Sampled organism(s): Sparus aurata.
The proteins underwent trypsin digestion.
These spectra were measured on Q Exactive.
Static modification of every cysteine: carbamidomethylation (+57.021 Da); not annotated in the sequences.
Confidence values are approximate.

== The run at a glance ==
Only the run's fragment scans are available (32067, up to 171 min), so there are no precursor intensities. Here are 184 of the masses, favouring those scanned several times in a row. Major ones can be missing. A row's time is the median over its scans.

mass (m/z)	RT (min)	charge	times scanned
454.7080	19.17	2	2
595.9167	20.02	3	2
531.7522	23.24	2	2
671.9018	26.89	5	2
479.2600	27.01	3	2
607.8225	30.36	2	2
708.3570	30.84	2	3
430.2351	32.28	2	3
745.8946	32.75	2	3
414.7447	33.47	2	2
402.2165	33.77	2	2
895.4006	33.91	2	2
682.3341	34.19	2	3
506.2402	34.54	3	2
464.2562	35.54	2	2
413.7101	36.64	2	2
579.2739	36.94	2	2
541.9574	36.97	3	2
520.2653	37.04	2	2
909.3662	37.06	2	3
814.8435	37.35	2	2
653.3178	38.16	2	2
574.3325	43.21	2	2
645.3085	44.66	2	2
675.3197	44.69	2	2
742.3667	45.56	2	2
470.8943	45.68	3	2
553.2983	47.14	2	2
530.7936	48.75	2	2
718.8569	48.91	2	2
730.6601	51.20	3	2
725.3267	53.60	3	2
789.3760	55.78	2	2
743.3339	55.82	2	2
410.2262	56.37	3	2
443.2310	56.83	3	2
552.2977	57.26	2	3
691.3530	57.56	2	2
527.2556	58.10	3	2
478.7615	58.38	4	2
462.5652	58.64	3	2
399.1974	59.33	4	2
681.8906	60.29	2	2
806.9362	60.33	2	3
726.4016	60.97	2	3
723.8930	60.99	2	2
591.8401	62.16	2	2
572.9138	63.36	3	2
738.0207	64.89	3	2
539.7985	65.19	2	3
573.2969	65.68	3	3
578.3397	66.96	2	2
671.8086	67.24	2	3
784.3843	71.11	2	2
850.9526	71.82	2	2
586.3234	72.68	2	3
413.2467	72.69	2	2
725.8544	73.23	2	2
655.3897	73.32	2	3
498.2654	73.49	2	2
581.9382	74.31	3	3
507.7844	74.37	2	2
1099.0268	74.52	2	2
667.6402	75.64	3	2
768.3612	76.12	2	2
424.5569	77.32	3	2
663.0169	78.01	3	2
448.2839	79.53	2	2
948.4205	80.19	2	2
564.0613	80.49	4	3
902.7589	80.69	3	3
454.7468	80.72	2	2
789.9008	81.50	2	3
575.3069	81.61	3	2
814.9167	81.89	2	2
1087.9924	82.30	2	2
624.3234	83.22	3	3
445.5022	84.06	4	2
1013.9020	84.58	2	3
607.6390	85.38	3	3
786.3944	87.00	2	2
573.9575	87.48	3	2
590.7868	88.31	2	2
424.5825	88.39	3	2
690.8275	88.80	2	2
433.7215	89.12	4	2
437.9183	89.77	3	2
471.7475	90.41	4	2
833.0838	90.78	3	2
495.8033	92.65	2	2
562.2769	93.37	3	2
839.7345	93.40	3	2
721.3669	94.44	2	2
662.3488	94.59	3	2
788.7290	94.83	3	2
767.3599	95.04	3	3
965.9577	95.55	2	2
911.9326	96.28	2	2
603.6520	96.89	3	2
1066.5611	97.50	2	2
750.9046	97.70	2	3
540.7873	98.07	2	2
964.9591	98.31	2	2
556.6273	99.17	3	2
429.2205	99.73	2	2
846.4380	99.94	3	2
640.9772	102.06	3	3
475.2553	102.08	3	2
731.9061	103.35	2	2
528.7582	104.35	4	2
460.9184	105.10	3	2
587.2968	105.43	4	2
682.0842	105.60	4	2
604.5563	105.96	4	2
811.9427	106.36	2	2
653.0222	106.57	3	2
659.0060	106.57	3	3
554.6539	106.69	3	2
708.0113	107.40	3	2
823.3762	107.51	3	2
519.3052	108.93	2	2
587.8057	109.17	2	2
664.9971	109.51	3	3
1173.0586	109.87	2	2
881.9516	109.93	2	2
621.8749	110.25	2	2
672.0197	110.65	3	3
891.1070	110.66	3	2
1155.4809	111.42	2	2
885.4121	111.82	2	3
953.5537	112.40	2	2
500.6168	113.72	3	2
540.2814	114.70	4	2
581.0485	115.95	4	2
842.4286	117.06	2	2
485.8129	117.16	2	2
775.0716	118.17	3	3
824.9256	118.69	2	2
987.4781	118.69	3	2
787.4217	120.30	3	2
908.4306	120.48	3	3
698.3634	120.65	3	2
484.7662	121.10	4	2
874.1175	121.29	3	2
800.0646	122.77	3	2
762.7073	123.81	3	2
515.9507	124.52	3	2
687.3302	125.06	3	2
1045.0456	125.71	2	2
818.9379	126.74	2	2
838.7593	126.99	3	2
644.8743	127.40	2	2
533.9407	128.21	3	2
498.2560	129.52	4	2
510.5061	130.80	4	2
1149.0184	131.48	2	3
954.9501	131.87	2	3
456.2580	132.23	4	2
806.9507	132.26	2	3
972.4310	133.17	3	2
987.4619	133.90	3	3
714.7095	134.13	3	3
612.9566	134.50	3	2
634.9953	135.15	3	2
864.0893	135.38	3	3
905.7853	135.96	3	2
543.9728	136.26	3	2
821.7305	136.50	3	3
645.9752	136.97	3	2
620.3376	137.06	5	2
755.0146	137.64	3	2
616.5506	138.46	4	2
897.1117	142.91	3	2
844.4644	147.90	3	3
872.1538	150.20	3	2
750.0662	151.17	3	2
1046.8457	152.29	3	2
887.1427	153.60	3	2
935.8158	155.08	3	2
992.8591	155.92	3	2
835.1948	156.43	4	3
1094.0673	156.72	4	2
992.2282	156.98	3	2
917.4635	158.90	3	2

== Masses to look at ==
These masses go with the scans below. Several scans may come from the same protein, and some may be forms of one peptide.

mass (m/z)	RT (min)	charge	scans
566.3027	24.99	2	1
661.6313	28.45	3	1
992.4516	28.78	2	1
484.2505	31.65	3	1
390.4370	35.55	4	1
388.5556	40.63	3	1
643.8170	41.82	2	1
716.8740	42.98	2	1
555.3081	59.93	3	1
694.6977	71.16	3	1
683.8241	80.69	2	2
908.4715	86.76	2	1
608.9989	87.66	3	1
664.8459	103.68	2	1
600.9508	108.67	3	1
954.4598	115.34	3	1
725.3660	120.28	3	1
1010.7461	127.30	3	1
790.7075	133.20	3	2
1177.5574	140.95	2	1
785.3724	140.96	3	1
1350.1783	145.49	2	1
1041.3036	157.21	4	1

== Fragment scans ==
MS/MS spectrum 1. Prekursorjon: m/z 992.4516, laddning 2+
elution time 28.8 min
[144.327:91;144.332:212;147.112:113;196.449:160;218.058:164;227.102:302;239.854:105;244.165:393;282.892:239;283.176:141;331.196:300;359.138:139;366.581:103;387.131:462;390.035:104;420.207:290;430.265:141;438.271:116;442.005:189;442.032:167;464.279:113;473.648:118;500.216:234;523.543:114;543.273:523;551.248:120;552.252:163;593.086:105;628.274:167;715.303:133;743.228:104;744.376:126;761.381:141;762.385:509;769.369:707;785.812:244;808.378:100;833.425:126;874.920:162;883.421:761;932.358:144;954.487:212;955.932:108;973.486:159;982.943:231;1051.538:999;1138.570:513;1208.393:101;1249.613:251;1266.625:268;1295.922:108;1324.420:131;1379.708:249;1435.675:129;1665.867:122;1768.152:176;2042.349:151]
Assigned peaks:
147.112,y(1)
244.165,y(2)
331.196,y(3)
543.273,y(5)
769.369,y(7)
954.487,y(9)
1051.538,y(10)
1138.570,y(11)
1266.625,y(12)
1379.708,y(13)
883.421,y(16) 2+
218.058,b(2)
932.358,b(8)
982.943,precursor-H2O 2+
227.102,internal-PE
283.176,internal-PGK
387.131,internal-CPE
500.216,internal-PECL
628.274,internal-PECLQ
715.303,internal-PECLQS
Proposed peptides: {"GCPECLQSPGKPEPDSPK at M+1": "99%"}
From: Tripartite motif containing 16 (trim16, A0A671XPR1)

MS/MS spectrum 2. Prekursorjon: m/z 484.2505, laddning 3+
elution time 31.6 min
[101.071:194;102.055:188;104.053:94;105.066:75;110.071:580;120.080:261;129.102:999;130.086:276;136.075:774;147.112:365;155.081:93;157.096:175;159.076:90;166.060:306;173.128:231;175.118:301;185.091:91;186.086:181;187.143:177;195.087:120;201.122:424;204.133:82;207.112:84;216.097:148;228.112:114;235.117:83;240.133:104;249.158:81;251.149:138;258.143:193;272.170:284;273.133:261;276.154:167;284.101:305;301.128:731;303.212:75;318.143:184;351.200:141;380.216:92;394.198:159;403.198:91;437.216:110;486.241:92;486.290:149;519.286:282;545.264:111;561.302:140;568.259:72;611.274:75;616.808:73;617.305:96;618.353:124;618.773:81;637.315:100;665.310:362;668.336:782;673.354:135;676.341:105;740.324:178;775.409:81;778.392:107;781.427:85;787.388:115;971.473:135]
Assigned peaks:
147.112,y(1)
276.154,y(2)
568.259,y(4)
665.310,y(5)
778.392,y(6)
201.122,b(2)
673.354,b(6)
129.102,y(1)-H2O
130.086,y(1)-NH3
258.143,y(2)-H2O
616.808,y(10)-H2O 2+
617.305,y(10)-NH3 2+
173.128,a(2)
101.071,imm Q
102.055,imm E
136.075,imm Y
Proposed peptides: {"LSQSEKLPYEEK": "99%"}
From: High mobility group protein B2 (hmgb2b, A0A671UKL0)

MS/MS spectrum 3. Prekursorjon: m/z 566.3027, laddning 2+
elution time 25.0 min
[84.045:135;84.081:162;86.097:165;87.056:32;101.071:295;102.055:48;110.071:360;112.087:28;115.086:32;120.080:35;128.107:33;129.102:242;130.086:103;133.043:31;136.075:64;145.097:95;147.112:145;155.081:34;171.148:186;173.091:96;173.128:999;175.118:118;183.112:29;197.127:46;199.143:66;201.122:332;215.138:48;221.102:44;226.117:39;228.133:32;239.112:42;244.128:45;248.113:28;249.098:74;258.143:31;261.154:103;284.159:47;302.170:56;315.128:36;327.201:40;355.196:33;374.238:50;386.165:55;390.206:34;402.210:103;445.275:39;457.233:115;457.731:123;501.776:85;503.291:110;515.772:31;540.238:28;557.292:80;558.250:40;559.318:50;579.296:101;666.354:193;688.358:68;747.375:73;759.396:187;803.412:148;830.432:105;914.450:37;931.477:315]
Assigned peaks:
147.112,y(1)
261.154,y(2)
374.238,y(3)
445.275,y(4)
559.318,y(5)
688.358,y(6)
759.396,y(7)
830.432,y(8)
931.477,y(9)
515.772,y(10) 2+
201.122,b(2)
302.170,b(3)
129.102,y(1)-H2O
130.086,y(1)-NH3
244.128,y(2)-NH3
914.450,y(9)-NH3
457.731,y(9)-NH3 2+
183.112,b(2)-H2O
284.159,b(3)-H2O
355.196,b(4)-H2O
173.128,a(2)
557.292,precursor-H2O 2+
145.097,internal-TA-CO
155.081,internal-TA-H2O
173.091,internal-TA
228.133,internal-IN
315.128,internal-AEN
386.165,internal-AAEN
84.045,imm E-H2O
84.081,imm K-NH3
86.097,imm L/I
87.056,imm N
102.055,imm E
Proposed peptides: {"TVTAAENAINK": "99%"}
From: Tripartite motif containing 16 (trim16, A0A671XPR1)

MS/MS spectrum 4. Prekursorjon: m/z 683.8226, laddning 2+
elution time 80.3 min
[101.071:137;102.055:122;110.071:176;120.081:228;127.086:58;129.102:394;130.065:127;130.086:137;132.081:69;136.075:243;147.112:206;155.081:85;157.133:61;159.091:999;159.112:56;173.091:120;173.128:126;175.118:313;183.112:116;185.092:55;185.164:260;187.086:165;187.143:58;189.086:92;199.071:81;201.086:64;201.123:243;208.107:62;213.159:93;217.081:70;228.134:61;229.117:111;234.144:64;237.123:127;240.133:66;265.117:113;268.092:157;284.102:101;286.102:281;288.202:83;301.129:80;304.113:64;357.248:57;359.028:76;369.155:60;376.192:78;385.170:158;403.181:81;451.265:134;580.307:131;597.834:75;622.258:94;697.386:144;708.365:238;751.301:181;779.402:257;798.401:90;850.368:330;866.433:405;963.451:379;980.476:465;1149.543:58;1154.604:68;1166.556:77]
Assigned peaks:
175.118,y(1)
288.202,y(2)
451.265,y(3)
580.307,y(4)
708.365,y(5)
779.402,y(6)
866.433,y(7)
980.476,y(8)
1166.556,y(9)
201.086,b(2)
963.451,y(8)-NH3
369.155,b(3)-H2O
102.055,a(1)
173.091,a(2)
301.129,internal-WN
101.071,imm Q
136.075,imm Y
159.091,imm W
Proposed peptides: {"EAWNSAQEYLR": "99%"}
From: Villin like (VILL, A0A671X078)

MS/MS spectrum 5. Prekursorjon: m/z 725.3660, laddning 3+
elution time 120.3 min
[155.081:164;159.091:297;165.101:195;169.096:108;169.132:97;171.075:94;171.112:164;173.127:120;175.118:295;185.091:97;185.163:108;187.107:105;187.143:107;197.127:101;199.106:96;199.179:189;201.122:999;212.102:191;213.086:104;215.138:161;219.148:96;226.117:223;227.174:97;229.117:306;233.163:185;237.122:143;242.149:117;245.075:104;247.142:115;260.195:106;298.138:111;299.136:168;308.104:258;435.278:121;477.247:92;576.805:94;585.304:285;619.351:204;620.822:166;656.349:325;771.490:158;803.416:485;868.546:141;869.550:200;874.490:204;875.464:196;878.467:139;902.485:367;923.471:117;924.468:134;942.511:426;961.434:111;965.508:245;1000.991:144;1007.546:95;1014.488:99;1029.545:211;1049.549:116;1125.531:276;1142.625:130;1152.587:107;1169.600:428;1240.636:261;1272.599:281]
Assigned peaks:
878.467,y(7)
965.508,y(8)
1125.531,y(9)
1272.599,y(10)
656.349,b(6)
803.416,b(7)
902.485,b(8)
1049.549,b(9)
1014.488,b(17) 2+
874.490,a(8)
Proposed peptides: {"RPPSAFFVFCSEYRPSVK": "90%"}
From: High mobility group protein B2 (hmgb2b, A0A671UKL0)

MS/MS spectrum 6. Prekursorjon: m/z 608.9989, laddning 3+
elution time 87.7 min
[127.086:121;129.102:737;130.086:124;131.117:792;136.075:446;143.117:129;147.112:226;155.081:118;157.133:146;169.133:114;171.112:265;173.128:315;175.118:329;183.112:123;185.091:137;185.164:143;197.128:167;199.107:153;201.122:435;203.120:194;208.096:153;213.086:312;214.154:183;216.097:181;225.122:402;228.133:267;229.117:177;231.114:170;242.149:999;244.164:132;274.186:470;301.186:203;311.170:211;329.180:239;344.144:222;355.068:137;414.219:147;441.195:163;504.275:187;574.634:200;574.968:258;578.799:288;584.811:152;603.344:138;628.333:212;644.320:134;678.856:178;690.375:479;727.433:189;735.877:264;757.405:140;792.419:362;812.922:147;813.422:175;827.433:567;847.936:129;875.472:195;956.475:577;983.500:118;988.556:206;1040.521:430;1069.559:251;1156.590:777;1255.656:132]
Assigned peaks:
175.118,y(1)
274.186,y(2)
504.275,y(4)
603.344,y(5)
690.375,y(6)
827.433,y(7)
414.219,y(7) 2+
956.475,y(8)
1069.559,y(9)
1156.590,y(10)
578.799,y(10) 2+
1255.656,y(11)
628.333,y(11) 2+
678.856,y(12) 2+
735.877,y(13) 2+
792.419,y(14) 2+
242.149,b(2)
847.936,y(15)-NH3 2+
225.122,b(2)-NH3
214.154,a(2)
173.128,internal-TV-CO
183.112,internal-TV-H2O
201.122,internal-TV
216.097,internal-NT
228.133,internal-LN
229.117,internal-EV
311.170,internal-LNT-H2O
329.180,internal-LNT
Proposed peptides: {"LQLNTVSIEHSVTEVR": "99%"}
From: Tripartite motif containing 16 (trim16, A0A671XPR1)

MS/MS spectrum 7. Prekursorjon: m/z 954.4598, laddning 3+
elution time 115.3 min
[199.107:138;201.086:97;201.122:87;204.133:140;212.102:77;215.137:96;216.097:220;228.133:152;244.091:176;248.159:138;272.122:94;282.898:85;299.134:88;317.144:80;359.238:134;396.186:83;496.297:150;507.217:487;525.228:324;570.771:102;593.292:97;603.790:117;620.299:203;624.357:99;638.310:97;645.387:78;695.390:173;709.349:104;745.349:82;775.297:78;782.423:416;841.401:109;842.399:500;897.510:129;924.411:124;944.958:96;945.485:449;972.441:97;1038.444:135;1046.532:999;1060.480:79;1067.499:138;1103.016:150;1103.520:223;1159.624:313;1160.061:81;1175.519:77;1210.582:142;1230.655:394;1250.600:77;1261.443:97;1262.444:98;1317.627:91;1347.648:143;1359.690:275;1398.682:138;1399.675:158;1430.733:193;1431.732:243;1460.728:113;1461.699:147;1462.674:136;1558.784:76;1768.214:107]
Assigned peaks: no assignments
Proposed peptides: unassigned

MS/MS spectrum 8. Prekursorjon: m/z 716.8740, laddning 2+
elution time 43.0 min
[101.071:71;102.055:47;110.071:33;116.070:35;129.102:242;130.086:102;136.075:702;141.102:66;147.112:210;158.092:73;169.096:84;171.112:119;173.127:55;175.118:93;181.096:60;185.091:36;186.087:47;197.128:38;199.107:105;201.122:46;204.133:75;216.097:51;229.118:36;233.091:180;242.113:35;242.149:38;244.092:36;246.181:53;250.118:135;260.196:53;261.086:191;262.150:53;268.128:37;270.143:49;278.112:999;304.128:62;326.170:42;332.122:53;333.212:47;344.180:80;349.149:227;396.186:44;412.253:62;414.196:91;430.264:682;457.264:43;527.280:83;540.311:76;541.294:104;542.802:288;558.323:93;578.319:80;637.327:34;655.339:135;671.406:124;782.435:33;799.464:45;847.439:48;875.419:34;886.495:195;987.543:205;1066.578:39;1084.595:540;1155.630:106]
Assigned peaks:
147.112,y(1)
246.181,y(2)
333.212,y(3)
430.264,y(4)
558.323,y(5)
671.406,y(6)
799.464,y(7)
886.495,y(8)
987.543,y(9)
1084.595,y(10)
542.802,y(10) 2+
1155.630,y(11)
578.319,y(11) 2+
278.112,b(2)
349.149,b(3)
875.419,b(8)
129.102,y(1)-H2O
130.086,y(1)-NH3
412.253,y(4)-H2O
540.311,y(5)-H2O
541.294,y(5)-NH3
782.435,y(7)-NH3
1066.578,y(10)-H2O
261.086,b(2)-NH3
332.122,b(3)-NH3
250.118,a(2)
141.102,internal-AP-CO
158.092,internal-NA-CO
169.096,internal-AP
171.112,internal-PT-CO
181.096,internal-PT-H2O
185.091,internal-PS
186.087,internal-NA
199.107,internal-PT
216.097,internal-SQ
242.149,internal-QI
270.143,internal-APT
414.196,internal-PTSQ
527.280,internal-PTSQI
655.339,internal-PTSQIQ
101.071,imm Q
136.075,imm Y
Proposed peptides: {"YNAPTSQIQPSVK": "99%"}
From: C-Jun-amino-terminal kinase-interacting protein 4 (SPAG9, A0A671VZD7)

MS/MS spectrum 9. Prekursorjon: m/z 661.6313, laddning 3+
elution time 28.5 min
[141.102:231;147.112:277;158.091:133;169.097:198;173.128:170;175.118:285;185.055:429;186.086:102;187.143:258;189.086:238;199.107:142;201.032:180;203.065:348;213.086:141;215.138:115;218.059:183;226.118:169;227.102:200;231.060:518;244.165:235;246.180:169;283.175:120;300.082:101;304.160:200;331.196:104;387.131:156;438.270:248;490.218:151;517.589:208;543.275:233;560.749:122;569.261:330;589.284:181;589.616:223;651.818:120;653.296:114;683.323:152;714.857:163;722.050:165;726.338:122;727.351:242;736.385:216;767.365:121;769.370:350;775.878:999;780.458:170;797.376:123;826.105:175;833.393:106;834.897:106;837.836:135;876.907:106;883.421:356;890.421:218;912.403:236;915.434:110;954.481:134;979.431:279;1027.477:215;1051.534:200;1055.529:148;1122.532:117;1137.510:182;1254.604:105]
Assigned peaks:
147.112,y(1)
244.165,y(2)
331.196,y(3)
543.275,y(5)
769.370,y(7)
954.481,y(9)
1051.534,y(10)
834.897,y(15) 2+
883.421,y(16) 2+
589.284,y(16) 3+
218.059,b(2)
589.616,y(16) 3+ 13C
Proposed peptides: {"GCPECLQSPGKPEPDSPK": "90%"}
From: Tripartite motif containing 16 (trim16, A0A671XPR1)

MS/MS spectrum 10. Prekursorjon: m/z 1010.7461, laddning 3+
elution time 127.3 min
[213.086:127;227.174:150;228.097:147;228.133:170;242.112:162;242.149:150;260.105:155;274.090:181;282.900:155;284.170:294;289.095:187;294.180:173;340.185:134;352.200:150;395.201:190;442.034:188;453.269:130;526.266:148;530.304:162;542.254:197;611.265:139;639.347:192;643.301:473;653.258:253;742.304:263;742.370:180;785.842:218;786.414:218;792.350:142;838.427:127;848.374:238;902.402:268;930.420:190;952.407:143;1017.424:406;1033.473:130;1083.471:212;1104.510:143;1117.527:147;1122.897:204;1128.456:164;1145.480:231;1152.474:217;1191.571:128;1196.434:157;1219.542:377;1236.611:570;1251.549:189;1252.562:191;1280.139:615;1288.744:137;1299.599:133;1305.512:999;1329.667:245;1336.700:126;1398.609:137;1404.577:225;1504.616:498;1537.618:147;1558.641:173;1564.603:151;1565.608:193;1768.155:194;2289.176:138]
Assigned peaks:
284.170,y(2)
542.254,y(4)
643.301,y(5)
742.370,y(6)
902.402,y(7)
1017.424,y(8)
1145.480,y(9)
1305.512,y(10)
653.258,y(10) 2+
1404.577,y(11)
1564.603,y(12)
1122.897,y(18) 2+
1196.434,y(19) 2+
526.266,b(4)
639.347,b(5)
786.414,b(6)
1033.473,b(8)
1104.510,b(9)
1219.542,b(10)
395.201,y(3)-H2O
1128.456,y(9)-NH3
260.105,internal-CV
289.095,internal-CQ
340.185,internal-PLE
453.269,internal-PLEL
1565.608,y(12) 13C
Proposed peptides: {"WPLELFCSADSCCVCQDCVTEEHK": "98%"}
From: Tripartite motif containing 16 (trim16, A0A671XPR1)

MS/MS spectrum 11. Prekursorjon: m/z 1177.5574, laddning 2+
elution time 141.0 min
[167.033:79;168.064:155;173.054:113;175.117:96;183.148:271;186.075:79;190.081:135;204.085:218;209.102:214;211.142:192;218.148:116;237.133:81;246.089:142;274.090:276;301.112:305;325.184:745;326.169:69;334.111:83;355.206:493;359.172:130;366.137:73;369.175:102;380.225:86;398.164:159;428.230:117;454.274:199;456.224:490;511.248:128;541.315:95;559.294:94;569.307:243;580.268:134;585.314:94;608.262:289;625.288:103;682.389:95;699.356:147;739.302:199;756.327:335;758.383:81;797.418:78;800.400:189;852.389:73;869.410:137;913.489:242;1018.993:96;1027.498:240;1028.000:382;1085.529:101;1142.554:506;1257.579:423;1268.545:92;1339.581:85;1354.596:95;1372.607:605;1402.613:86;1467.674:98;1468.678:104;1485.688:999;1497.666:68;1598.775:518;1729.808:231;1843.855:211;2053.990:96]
Assigned peaks:
218.148,y(2)
355.206,y(3)
454.274,y(4)
585.314,y(5)
699.356,y(6)
800.400,y(7)
913.489,y(8)
1085.529,y(10)
1142.554,y(11)
1257.579,y(12)
1372.607,y(13)
1485.688,y(14)
1598.775,y(15)
1729.808,y(16)
1843.855,y(17)
2053.990,y(19)
1027.498,y(19) 2+
173.054,b(2)
301.112,b(3)
398.164,b(4)
511.248,b(5)
625.288,b(6)
756.327,b(7)
869.410,b(8)
1354.596,y(13)-H2O
1467.674,y(14)-H2O
1018.993,y(19)-NH3 2+
608.262,b(6)-NH3
739.302,b(7)-NH3
852.389,b(8)-NH3
183.148,internal-PL-CO
209.102,internal-HA
211.142,internal-PL
237.133,internal-VH
246.089,internal-NM
325.184,internal-PLN
359.172,internal-LNM
456.224,internal-PLNM
569.307,internal-PLNMI
682.389,internal-PLNMIL
1028.000,y(19) 2+ 13C
1468.678,y(14)-H2O 13C
Proposed peptides: {"DGQPLNMILDDGGDLTNMVHAK": "99%"}
From: adenosylhomocysteinase (AHCY, A0A671UQ44)

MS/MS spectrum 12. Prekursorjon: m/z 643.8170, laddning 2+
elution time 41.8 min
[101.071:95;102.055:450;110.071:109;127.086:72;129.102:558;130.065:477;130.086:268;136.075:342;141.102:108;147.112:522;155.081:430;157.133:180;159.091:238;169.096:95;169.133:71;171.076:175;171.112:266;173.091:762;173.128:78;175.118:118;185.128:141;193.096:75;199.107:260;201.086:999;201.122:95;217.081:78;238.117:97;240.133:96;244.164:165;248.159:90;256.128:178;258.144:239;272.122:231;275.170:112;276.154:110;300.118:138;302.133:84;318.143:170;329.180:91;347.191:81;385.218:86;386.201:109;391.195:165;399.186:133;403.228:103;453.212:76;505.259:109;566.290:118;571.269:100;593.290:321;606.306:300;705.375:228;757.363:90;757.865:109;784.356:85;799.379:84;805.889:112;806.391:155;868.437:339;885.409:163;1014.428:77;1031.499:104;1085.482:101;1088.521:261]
Assigned peaks:
147.112,y(1)
276.154,y(2)
347.191,y(3)
505.259,y(5)
606.306,y(6)
705.375,y(7)
868.437,y(8)
1031.499,y(9)
1088.521,y(10)
593.290,y(11) 2+
199.107,b(2)
256.128,b(3)
129.102,y(1)-H2O
130.086,y(1)-NH3
258.144,y(2)-H2O
329.180,y(3)-H2O
238.117,b(3)-H2O
171.112,a(2)
272.122,internal-AAE
318.143,internal-PGY
102.055,imm E
136.075,imm Y
Proposed peptides: {"TPGYYVTSAAEK": "99%"}
From: Cordon-bleu WH2 repeat protein like 1 (COBLL1, A0A671XJD6)

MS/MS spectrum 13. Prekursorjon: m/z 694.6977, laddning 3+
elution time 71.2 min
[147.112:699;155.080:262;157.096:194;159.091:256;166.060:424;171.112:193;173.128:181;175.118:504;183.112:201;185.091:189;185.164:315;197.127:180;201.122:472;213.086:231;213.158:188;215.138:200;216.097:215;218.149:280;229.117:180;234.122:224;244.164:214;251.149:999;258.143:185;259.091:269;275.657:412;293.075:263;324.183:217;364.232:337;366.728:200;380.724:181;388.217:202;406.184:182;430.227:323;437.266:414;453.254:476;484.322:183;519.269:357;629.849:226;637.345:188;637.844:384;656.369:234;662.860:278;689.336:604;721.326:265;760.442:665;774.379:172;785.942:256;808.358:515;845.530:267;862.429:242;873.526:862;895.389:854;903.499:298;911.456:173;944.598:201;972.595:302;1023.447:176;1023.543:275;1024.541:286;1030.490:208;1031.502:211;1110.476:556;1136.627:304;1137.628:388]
Assigned peaks:
175.118,y(1)
406.184,y(3)
519.269,y(4)
721.326,y(6)
808.358,y(7)
895.389,y(8)
1023.447,y(9)
1110.476,y(10)
453.254,b(4)
275.657,b(5) 2+
324.183,b(6) 2+
760.442,b(7)
380.724,b(7) 2+
873.526,b(8)
437.266,b(8) 2+
972.595,b(9)
845.530,a(8)
944.598,a(9)
Proposed peptides: {"RAPQPPILVSQSSSDLCAR": "99%"}
From: Cordon-bleu WH2 repeat protein like 1 (COBLL1, A0A671XJD6)

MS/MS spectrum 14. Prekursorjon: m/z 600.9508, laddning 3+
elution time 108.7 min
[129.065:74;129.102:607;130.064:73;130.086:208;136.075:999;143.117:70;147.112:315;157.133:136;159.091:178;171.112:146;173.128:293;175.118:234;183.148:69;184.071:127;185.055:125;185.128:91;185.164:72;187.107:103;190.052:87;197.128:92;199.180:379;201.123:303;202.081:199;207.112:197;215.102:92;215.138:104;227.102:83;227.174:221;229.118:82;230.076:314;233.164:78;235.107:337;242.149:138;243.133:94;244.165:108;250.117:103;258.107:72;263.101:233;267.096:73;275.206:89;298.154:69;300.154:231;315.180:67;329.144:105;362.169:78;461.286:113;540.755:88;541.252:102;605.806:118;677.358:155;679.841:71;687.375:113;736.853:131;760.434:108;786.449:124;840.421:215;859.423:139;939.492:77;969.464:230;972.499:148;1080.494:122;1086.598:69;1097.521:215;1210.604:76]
Assigned peaks:
147.112,y(1)
275.206,y(2)
461.286,y(3)
677.358,y(5)
840.421,y(6)
969.464,y(7)
1097.521,y(8)
1210.604,y(9)
605.806,y(9) 2+
736.853,y(11) 2+
230.076,b(2)
329.144,b(3)
129.102,y(1)-H2O
130.086,y(1)-NH3
1080.494,y(8)-NH3
540.755,y(8)-NH3 2+
202.081,a(2)
362.169,internal-VDF
136.075,imm Y
159.091,imm W
541.252,y(8)-NH3 2+ 13C
Proposed peptides: {"NDVDFLQEYSEWKK": "99%"}
From: Tripartite motif containing 16 (trim16, A0A671XPR1)

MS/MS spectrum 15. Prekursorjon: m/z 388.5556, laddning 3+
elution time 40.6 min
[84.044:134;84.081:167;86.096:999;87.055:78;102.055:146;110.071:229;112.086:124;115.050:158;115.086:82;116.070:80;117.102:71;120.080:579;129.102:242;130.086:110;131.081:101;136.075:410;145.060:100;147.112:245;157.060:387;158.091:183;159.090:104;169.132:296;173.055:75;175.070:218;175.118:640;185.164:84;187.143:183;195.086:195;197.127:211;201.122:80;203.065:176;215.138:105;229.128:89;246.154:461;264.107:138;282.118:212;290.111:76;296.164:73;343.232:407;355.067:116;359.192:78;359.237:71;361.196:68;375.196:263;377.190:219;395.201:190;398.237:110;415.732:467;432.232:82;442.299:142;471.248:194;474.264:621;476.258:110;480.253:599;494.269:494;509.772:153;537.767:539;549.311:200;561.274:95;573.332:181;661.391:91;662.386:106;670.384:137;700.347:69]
Assigned peaks:
175.118,y(1)
246.154,y(2)
375.196,y(3)
474.264,y(4)
573.332,y(5)
670.384,y(6)
195.086,b(2)
282.118,b(3)
395.201,b(4)
494.269,b(5)
296.164,b(6) 2+
158.091,y(1)-NH3
229.128,y(2)-NH3
264.107,b(3)-H2O
377.190,b(4)-H2O
476.258,b(5)-H2O
84.044,imm E-H2O
86.096,imm L/I
102.055,imm E
110.071,imm H
112.086,imm R-NH3
Proposed peptides: {"GHSIVPVVEAR": "99%"}
From: Tripartite motif containing 16 (trim16, A0A671XPR1)

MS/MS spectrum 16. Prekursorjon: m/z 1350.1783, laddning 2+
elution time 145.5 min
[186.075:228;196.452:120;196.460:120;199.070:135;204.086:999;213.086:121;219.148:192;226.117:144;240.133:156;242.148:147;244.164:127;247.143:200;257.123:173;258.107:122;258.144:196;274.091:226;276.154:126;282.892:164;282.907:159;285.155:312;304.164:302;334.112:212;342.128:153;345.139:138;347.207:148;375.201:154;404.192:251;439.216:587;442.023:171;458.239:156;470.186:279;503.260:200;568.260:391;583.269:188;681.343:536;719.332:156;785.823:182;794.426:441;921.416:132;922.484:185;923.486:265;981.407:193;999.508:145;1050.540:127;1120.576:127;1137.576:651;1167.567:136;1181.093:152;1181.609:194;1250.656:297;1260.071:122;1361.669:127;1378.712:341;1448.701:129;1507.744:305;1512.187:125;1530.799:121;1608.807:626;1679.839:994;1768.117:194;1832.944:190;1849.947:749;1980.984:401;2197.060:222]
Assigned peaks:
276.154,y(2)
439.216,y(3)
568.260,y(4)
681.343,y(5)
794.426,y(6)
922.484,y(7)
1050.540,y(8)
1137.576,y(9)
1250.656,y(10)
1378.712,y(11)
1507.744,y(12)
1608.807,y(13)
1679.839,y(14)
1849.947,y(16)
1980.984,y(17)
2197.060,y(19)
247.143,b(2)
304.164,b(3)
375.201,b(4)
503.260,b(5)
719.332,b(7)
258.144,y(2)-H2O
219.148,a(2)
347.207,a(4)
242.148,internal-QL
257.123,internal-QQ
258.107,internal-EQ
345.139,internal-QSE
404.192,internal-FGAQ
Proposed peptides: {"VFGAQSEMGLATEQLSQQLLEYEK": "90%"}
From: DCC-interacting protein 13-beta (APPL2, A0A671YMC7)

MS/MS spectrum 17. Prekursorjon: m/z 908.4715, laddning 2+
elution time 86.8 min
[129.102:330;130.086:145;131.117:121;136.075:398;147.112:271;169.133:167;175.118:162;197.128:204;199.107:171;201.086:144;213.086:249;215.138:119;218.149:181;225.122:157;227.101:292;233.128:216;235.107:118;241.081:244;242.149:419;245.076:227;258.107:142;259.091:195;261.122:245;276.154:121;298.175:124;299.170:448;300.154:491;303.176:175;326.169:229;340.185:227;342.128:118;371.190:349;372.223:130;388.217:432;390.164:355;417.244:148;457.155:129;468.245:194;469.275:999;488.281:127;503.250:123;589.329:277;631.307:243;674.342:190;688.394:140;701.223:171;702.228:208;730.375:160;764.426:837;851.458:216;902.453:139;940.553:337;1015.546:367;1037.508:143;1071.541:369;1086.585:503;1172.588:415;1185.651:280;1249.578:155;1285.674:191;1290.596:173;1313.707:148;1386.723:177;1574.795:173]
Assigned peaks:
147.112,y(1)
372.223,y(3)
469.275,y(4)
764.426,y(7)
851.458,y(8)
1071.541,y(10)
1172.588,y(11)
1285.674,y(12)
1386.723,y(13)
1574.795,y(15)
242.149,b(2)
299.170,b(3)
129.102,y(1)-H2O
130.086,y(1)-NH3
225.122,b(2)-NH3
136.075,imm Y
Proposed peptides: {"IQGMTLTGYSPPTPPQK": "99%"}
From: Phosphatidylethanolamine binding protein 4 (PEBP4, A0A671VJ54)

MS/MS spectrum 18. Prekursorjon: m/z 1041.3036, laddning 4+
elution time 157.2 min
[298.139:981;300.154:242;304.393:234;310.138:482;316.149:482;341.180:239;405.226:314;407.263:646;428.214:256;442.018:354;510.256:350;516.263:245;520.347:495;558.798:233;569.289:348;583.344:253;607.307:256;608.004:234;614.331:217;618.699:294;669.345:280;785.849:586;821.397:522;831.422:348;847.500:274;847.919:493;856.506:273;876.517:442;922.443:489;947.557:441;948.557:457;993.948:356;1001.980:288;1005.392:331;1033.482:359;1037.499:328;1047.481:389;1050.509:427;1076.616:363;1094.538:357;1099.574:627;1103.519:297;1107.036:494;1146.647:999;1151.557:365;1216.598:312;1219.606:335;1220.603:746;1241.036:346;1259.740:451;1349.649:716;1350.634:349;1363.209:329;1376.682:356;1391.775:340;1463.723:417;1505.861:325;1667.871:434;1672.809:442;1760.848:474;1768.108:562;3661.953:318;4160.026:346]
Assigned peaks: no assignments
Proposed peptides: unknown

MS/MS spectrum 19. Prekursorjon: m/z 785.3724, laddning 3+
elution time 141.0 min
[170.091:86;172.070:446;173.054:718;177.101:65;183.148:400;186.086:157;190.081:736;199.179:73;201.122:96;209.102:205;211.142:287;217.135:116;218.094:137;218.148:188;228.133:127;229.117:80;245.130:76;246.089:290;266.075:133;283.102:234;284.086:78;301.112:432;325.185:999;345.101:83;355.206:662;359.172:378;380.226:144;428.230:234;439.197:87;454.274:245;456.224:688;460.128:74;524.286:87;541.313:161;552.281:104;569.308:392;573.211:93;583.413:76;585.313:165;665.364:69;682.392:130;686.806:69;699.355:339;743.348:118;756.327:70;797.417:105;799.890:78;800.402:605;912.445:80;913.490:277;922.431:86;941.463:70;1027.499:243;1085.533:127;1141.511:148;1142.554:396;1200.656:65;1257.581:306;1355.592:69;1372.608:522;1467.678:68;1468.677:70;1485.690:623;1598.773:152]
The same neutral mass as scan 11, at another charge and at about the same time. The peaks in common include that scan's y(8), y(10), y(11), y(12), y(13), y(14), y(15) and y(19) 2+.
Assigned peaks:
218.148,y(2)
355.206,y(3)
454.274,y(4)
585.313,y(5)
699.355,y(6)
800.402,y(7)
913.490,y(8)
1085.533,y(10)
1142.554,y(11)
1257.581,y(12)
1372.608,y(13)
686.806,y(13) 2+
1485.690,y(14)
743.348,y(14) 2+
1598.773,y(15)
799.890,y(15) 2+
922.431,y(17) 2+
1027.499,y(19) 2+
173.054,b(2)
301.112,b(3)
756.327,b(7)
201.122,y(2)-NH3
1467.678,y(14)-H2O
283.102,b(3)-H2O
284.086,b(3)-NH3
183.148,internal-PL-CO
186.086,internal-GQ
209.102,internal-HA
211.142,internal-PL
217.135,internal-MI-CO
218.094,internal-NM-CO
228.133,internal-LN
229.117,internal-LD
245.130,internal-MI
246.089,internal-NM
325.185,internal-PLN
345.101,internal-DDGG
359.172,internal-LNM
456.224,internal-PLNM
569.308,internal-PLNMI
682.392,internal-PLNMIL
1468.677,y(14)-H2O 13C
Proposed peptides: {"DGQPLNMILDDGGDLTNMVHAK": "99%"}
From: adenosylhomocysteinase (AHCY, A0A671UQ44)

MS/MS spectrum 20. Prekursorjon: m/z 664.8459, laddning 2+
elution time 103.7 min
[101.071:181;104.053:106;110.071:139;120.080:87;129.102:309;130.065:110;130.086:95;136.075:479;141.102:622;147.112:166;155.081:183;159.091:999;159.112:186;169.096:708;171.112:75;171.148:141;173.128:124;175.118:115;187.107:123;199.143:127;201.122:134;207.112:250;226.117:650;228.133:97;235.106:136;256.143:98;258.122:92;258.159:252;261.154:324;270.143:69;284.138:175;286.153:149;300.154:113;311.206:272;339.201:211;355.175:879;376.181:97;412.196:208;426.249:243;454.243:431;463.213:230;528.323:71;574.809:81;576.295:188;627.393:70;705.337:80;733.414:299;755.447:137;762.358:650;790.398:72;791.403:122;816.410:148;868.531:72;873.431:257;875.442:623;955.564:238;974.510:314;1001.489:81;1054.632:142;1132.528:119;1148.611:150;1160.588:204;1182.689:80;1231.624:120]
Assigned peaks: no assignments
Proposed peptides: none found

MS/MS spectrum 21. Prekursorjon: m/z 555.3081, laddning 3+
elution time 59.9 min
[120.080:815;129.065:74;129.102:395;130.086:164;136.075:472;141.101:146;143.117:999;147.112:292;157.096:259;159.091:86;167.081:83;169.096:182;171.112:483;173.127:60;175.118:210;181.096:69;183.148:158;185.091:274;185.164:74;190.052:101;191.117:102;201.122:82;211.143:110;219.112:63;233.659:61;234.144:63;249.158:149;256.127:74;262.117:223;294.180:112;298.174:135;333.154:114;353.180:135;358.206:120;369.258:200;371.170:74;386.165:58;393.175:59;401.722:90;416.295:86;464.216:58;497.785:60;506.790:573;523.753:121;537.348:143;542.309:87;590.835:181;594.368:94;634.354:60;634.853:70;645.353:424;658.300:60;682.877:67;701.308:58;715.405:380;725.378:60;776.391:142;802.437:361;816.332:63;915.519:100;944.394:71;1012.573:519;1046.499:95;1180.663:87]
Assigned peaks:
175.118,y(1)
416.295,y(3)
715.405,y(6)
358.206,y(6) 2+
802.437,y(7)
401.722,y(7) 2+
915.519,y(8)
1012.573,y(9)
506.790,y(9) 2+
542.309,y(10) 2+
1180.663,y(11)
590.835,y(11) 2+
634.354,y(12) 2+
682.877,y(13) 2+
171.112,b(2)
497.785,y(9)-H2O 2+
143.117,a(2)
256.127,internal-SPA
298.174,internal-PLS
353.180,internal-PSPA
634.853,y(12) 2+ 13C
Proposed peptides: {"GIEPSPAPLSPSDIKR": "99%"}
From: Ubiquitin recognition factor in ER-associated degradation protein 1 (UFD1, A0A671TFY7)

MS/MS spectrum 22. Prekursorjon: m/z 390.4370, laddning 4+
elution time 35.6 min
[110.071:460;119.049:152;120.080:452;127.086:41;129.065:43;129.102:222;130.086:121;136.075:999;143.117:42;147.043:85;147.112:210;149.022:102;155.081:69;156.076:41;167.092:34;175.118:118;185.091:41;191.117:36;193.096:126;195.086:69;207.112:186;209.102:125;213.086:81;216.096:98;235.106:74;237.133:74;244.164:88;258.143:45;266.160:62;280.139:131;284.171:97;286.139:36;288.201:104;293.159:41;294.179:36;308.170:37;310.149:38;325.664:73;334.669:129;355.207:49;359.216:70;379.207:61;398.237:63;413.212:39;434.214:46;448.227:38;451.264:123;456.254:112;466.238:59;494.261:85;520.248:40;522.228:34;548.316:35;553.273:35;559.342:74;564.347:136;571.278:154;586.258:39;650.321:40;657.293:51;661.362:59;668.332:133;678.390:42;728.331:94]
Assigned peaks:
147.112,y(1)
284.171,y(2)
355.207,y(3)
456.254,y(4)
571.278,y(5)
668.332,y(6)
334.669,y(6) 2+
235.106,b(2)
129.102,y(1)-H2O
130.086,y(1)-NH3
266.160,y(2)-H2O
553.273,y(5)-H2O
650.321,y(6)-H2O
325.664,y(6)-H2O 2+
207.112,a(2)
520.248,precursor 3+
185.091,internal-DP-CO
209.102,internal-AH
213.086,internal-DP
237.133,internal-HV
280.139,internal-AAH
308.170,internal-AHV
310.149,internal-TAH
379.207,internal-AAHV
522.228,internal-PDTAH
110.071,imm H
120.080,imm F
136.075,imm Y
Proposed peptides: {"YAAHVSFDPDTAHK": "99%"}
From: Tripartite motif containing 16 (trim16, A0A671XPR1)

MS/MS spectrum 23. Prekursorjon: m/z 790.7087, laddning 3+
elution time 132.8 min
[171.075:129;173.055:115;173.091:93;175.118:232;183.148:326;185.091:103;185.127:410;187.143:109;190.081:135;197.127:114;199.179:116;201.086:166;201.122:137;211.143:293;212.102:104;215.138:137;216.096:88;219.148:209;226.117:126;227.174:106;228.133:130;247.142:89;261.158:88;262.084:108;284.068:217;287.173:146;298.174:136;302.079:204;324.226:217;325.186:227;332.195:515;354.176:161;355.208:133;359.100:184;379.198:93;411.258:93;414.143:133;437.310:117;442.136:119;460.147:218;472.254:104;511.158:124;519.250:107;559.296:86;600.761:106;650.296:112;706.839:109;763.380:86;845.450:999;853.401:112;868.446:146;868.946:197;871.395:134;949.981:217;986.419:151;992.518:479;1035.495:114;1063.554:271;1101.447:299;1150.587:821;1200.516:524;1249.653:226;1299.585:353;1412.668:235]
Assigned peaks:
355.208,y(3)
1035.495,y(19) 2+
173.055,b(2)
201.122,y(2)-NH3
Proposed peptides: {"DGQPLNMILDDGGDLTNM[Oxidation]VHAK": "40%", "DGQPLNM[Oxidation]ILDDGGDLTNMVHAK": "20%"}
From: adenosylhomocysteinase (AHCY, A0A671UQ44), if the peptide is right

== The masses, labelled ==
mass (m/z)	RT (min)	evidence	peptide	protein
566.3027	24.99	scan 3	TVTAAENAINK	trim16
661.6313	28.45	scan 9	GCPECLQSPGKPEPDSPK	trim16
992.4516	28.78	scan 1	GCPECLQSPGKPEPDSPK at M+1	trim16
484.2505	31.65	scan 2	LSQSEKLPYEEK	hmgb2b
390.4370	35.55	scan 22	YAAHVSFDPDTAHK	trim16
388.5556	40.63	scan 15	GHSIVPVVEAR	trim16
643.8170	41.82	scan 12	TPGYYVTSAAEK	COBLL1
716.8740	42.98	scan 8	YNAPTSQIQPSVK	SPAG9
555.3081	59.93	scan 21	GIEPSPAPLSPSDIKR	UFD1
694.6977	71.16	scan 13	RAPQPPILVSQSSSDLCAR	COBLL1
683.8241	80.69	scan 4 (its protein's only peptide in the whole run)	EAWNSAQEYLR	VILL (rests on one peptide)
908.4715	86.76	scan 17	IQGMTLTGYSPPTPPQK	PEBP4
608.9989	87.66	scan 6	LQLNTVSIEHSVTEVR	trim16
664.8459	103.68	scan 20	unknown	-
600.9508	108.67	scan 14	NDVDFLQEYSEWKK	trim16
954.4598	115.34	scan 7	unknown	-
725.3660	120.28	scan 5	RPPSAFFVFCSEYRPSVK	hmgb2b
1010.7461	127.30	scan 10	WPLELFCSADSCCVCQDCVTEEHK	trim16
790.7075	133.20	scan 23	DGQPLNMILDDGGDLTNM[Oxidation]VHAK (only a guess)	AHCY, if the peptide is right
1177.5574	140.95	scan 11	DGQPLNMILDDGGDLTNMVHAK	AHCY
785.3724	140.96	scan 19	DGQPLNMILDDGGDLTNMVHAK	AHCY
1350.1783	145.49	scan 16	VFGAQSEMGLATEQLSQQLLEYEK	APPL2
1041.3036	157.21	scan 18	unknown	-

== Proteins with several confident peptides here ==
- Scans 1, 3, 6, 9, 10, 14, 15 and 22: 7 peptides of Tripartite motif containing 16 (trim16, A0A671XPR1). These scans cover residues 48-65, 196-230, 247-273, 338-351 and 434-447 of its 636 residues.
- Scans 2 and 5: 2 peptides of High mobility group protein B2 (hmgb2b, A0A671UKL0). These scans cover residues 99-116 and 138-149 of its 201 residues.
- Scans 12 and 13: 2 peptides of Cordon-bleu WH2 repeat protein like 1 (COBLL1, A0A671XJD6). These scans cover residues 343-361 and 850-861 of its 1053 residues.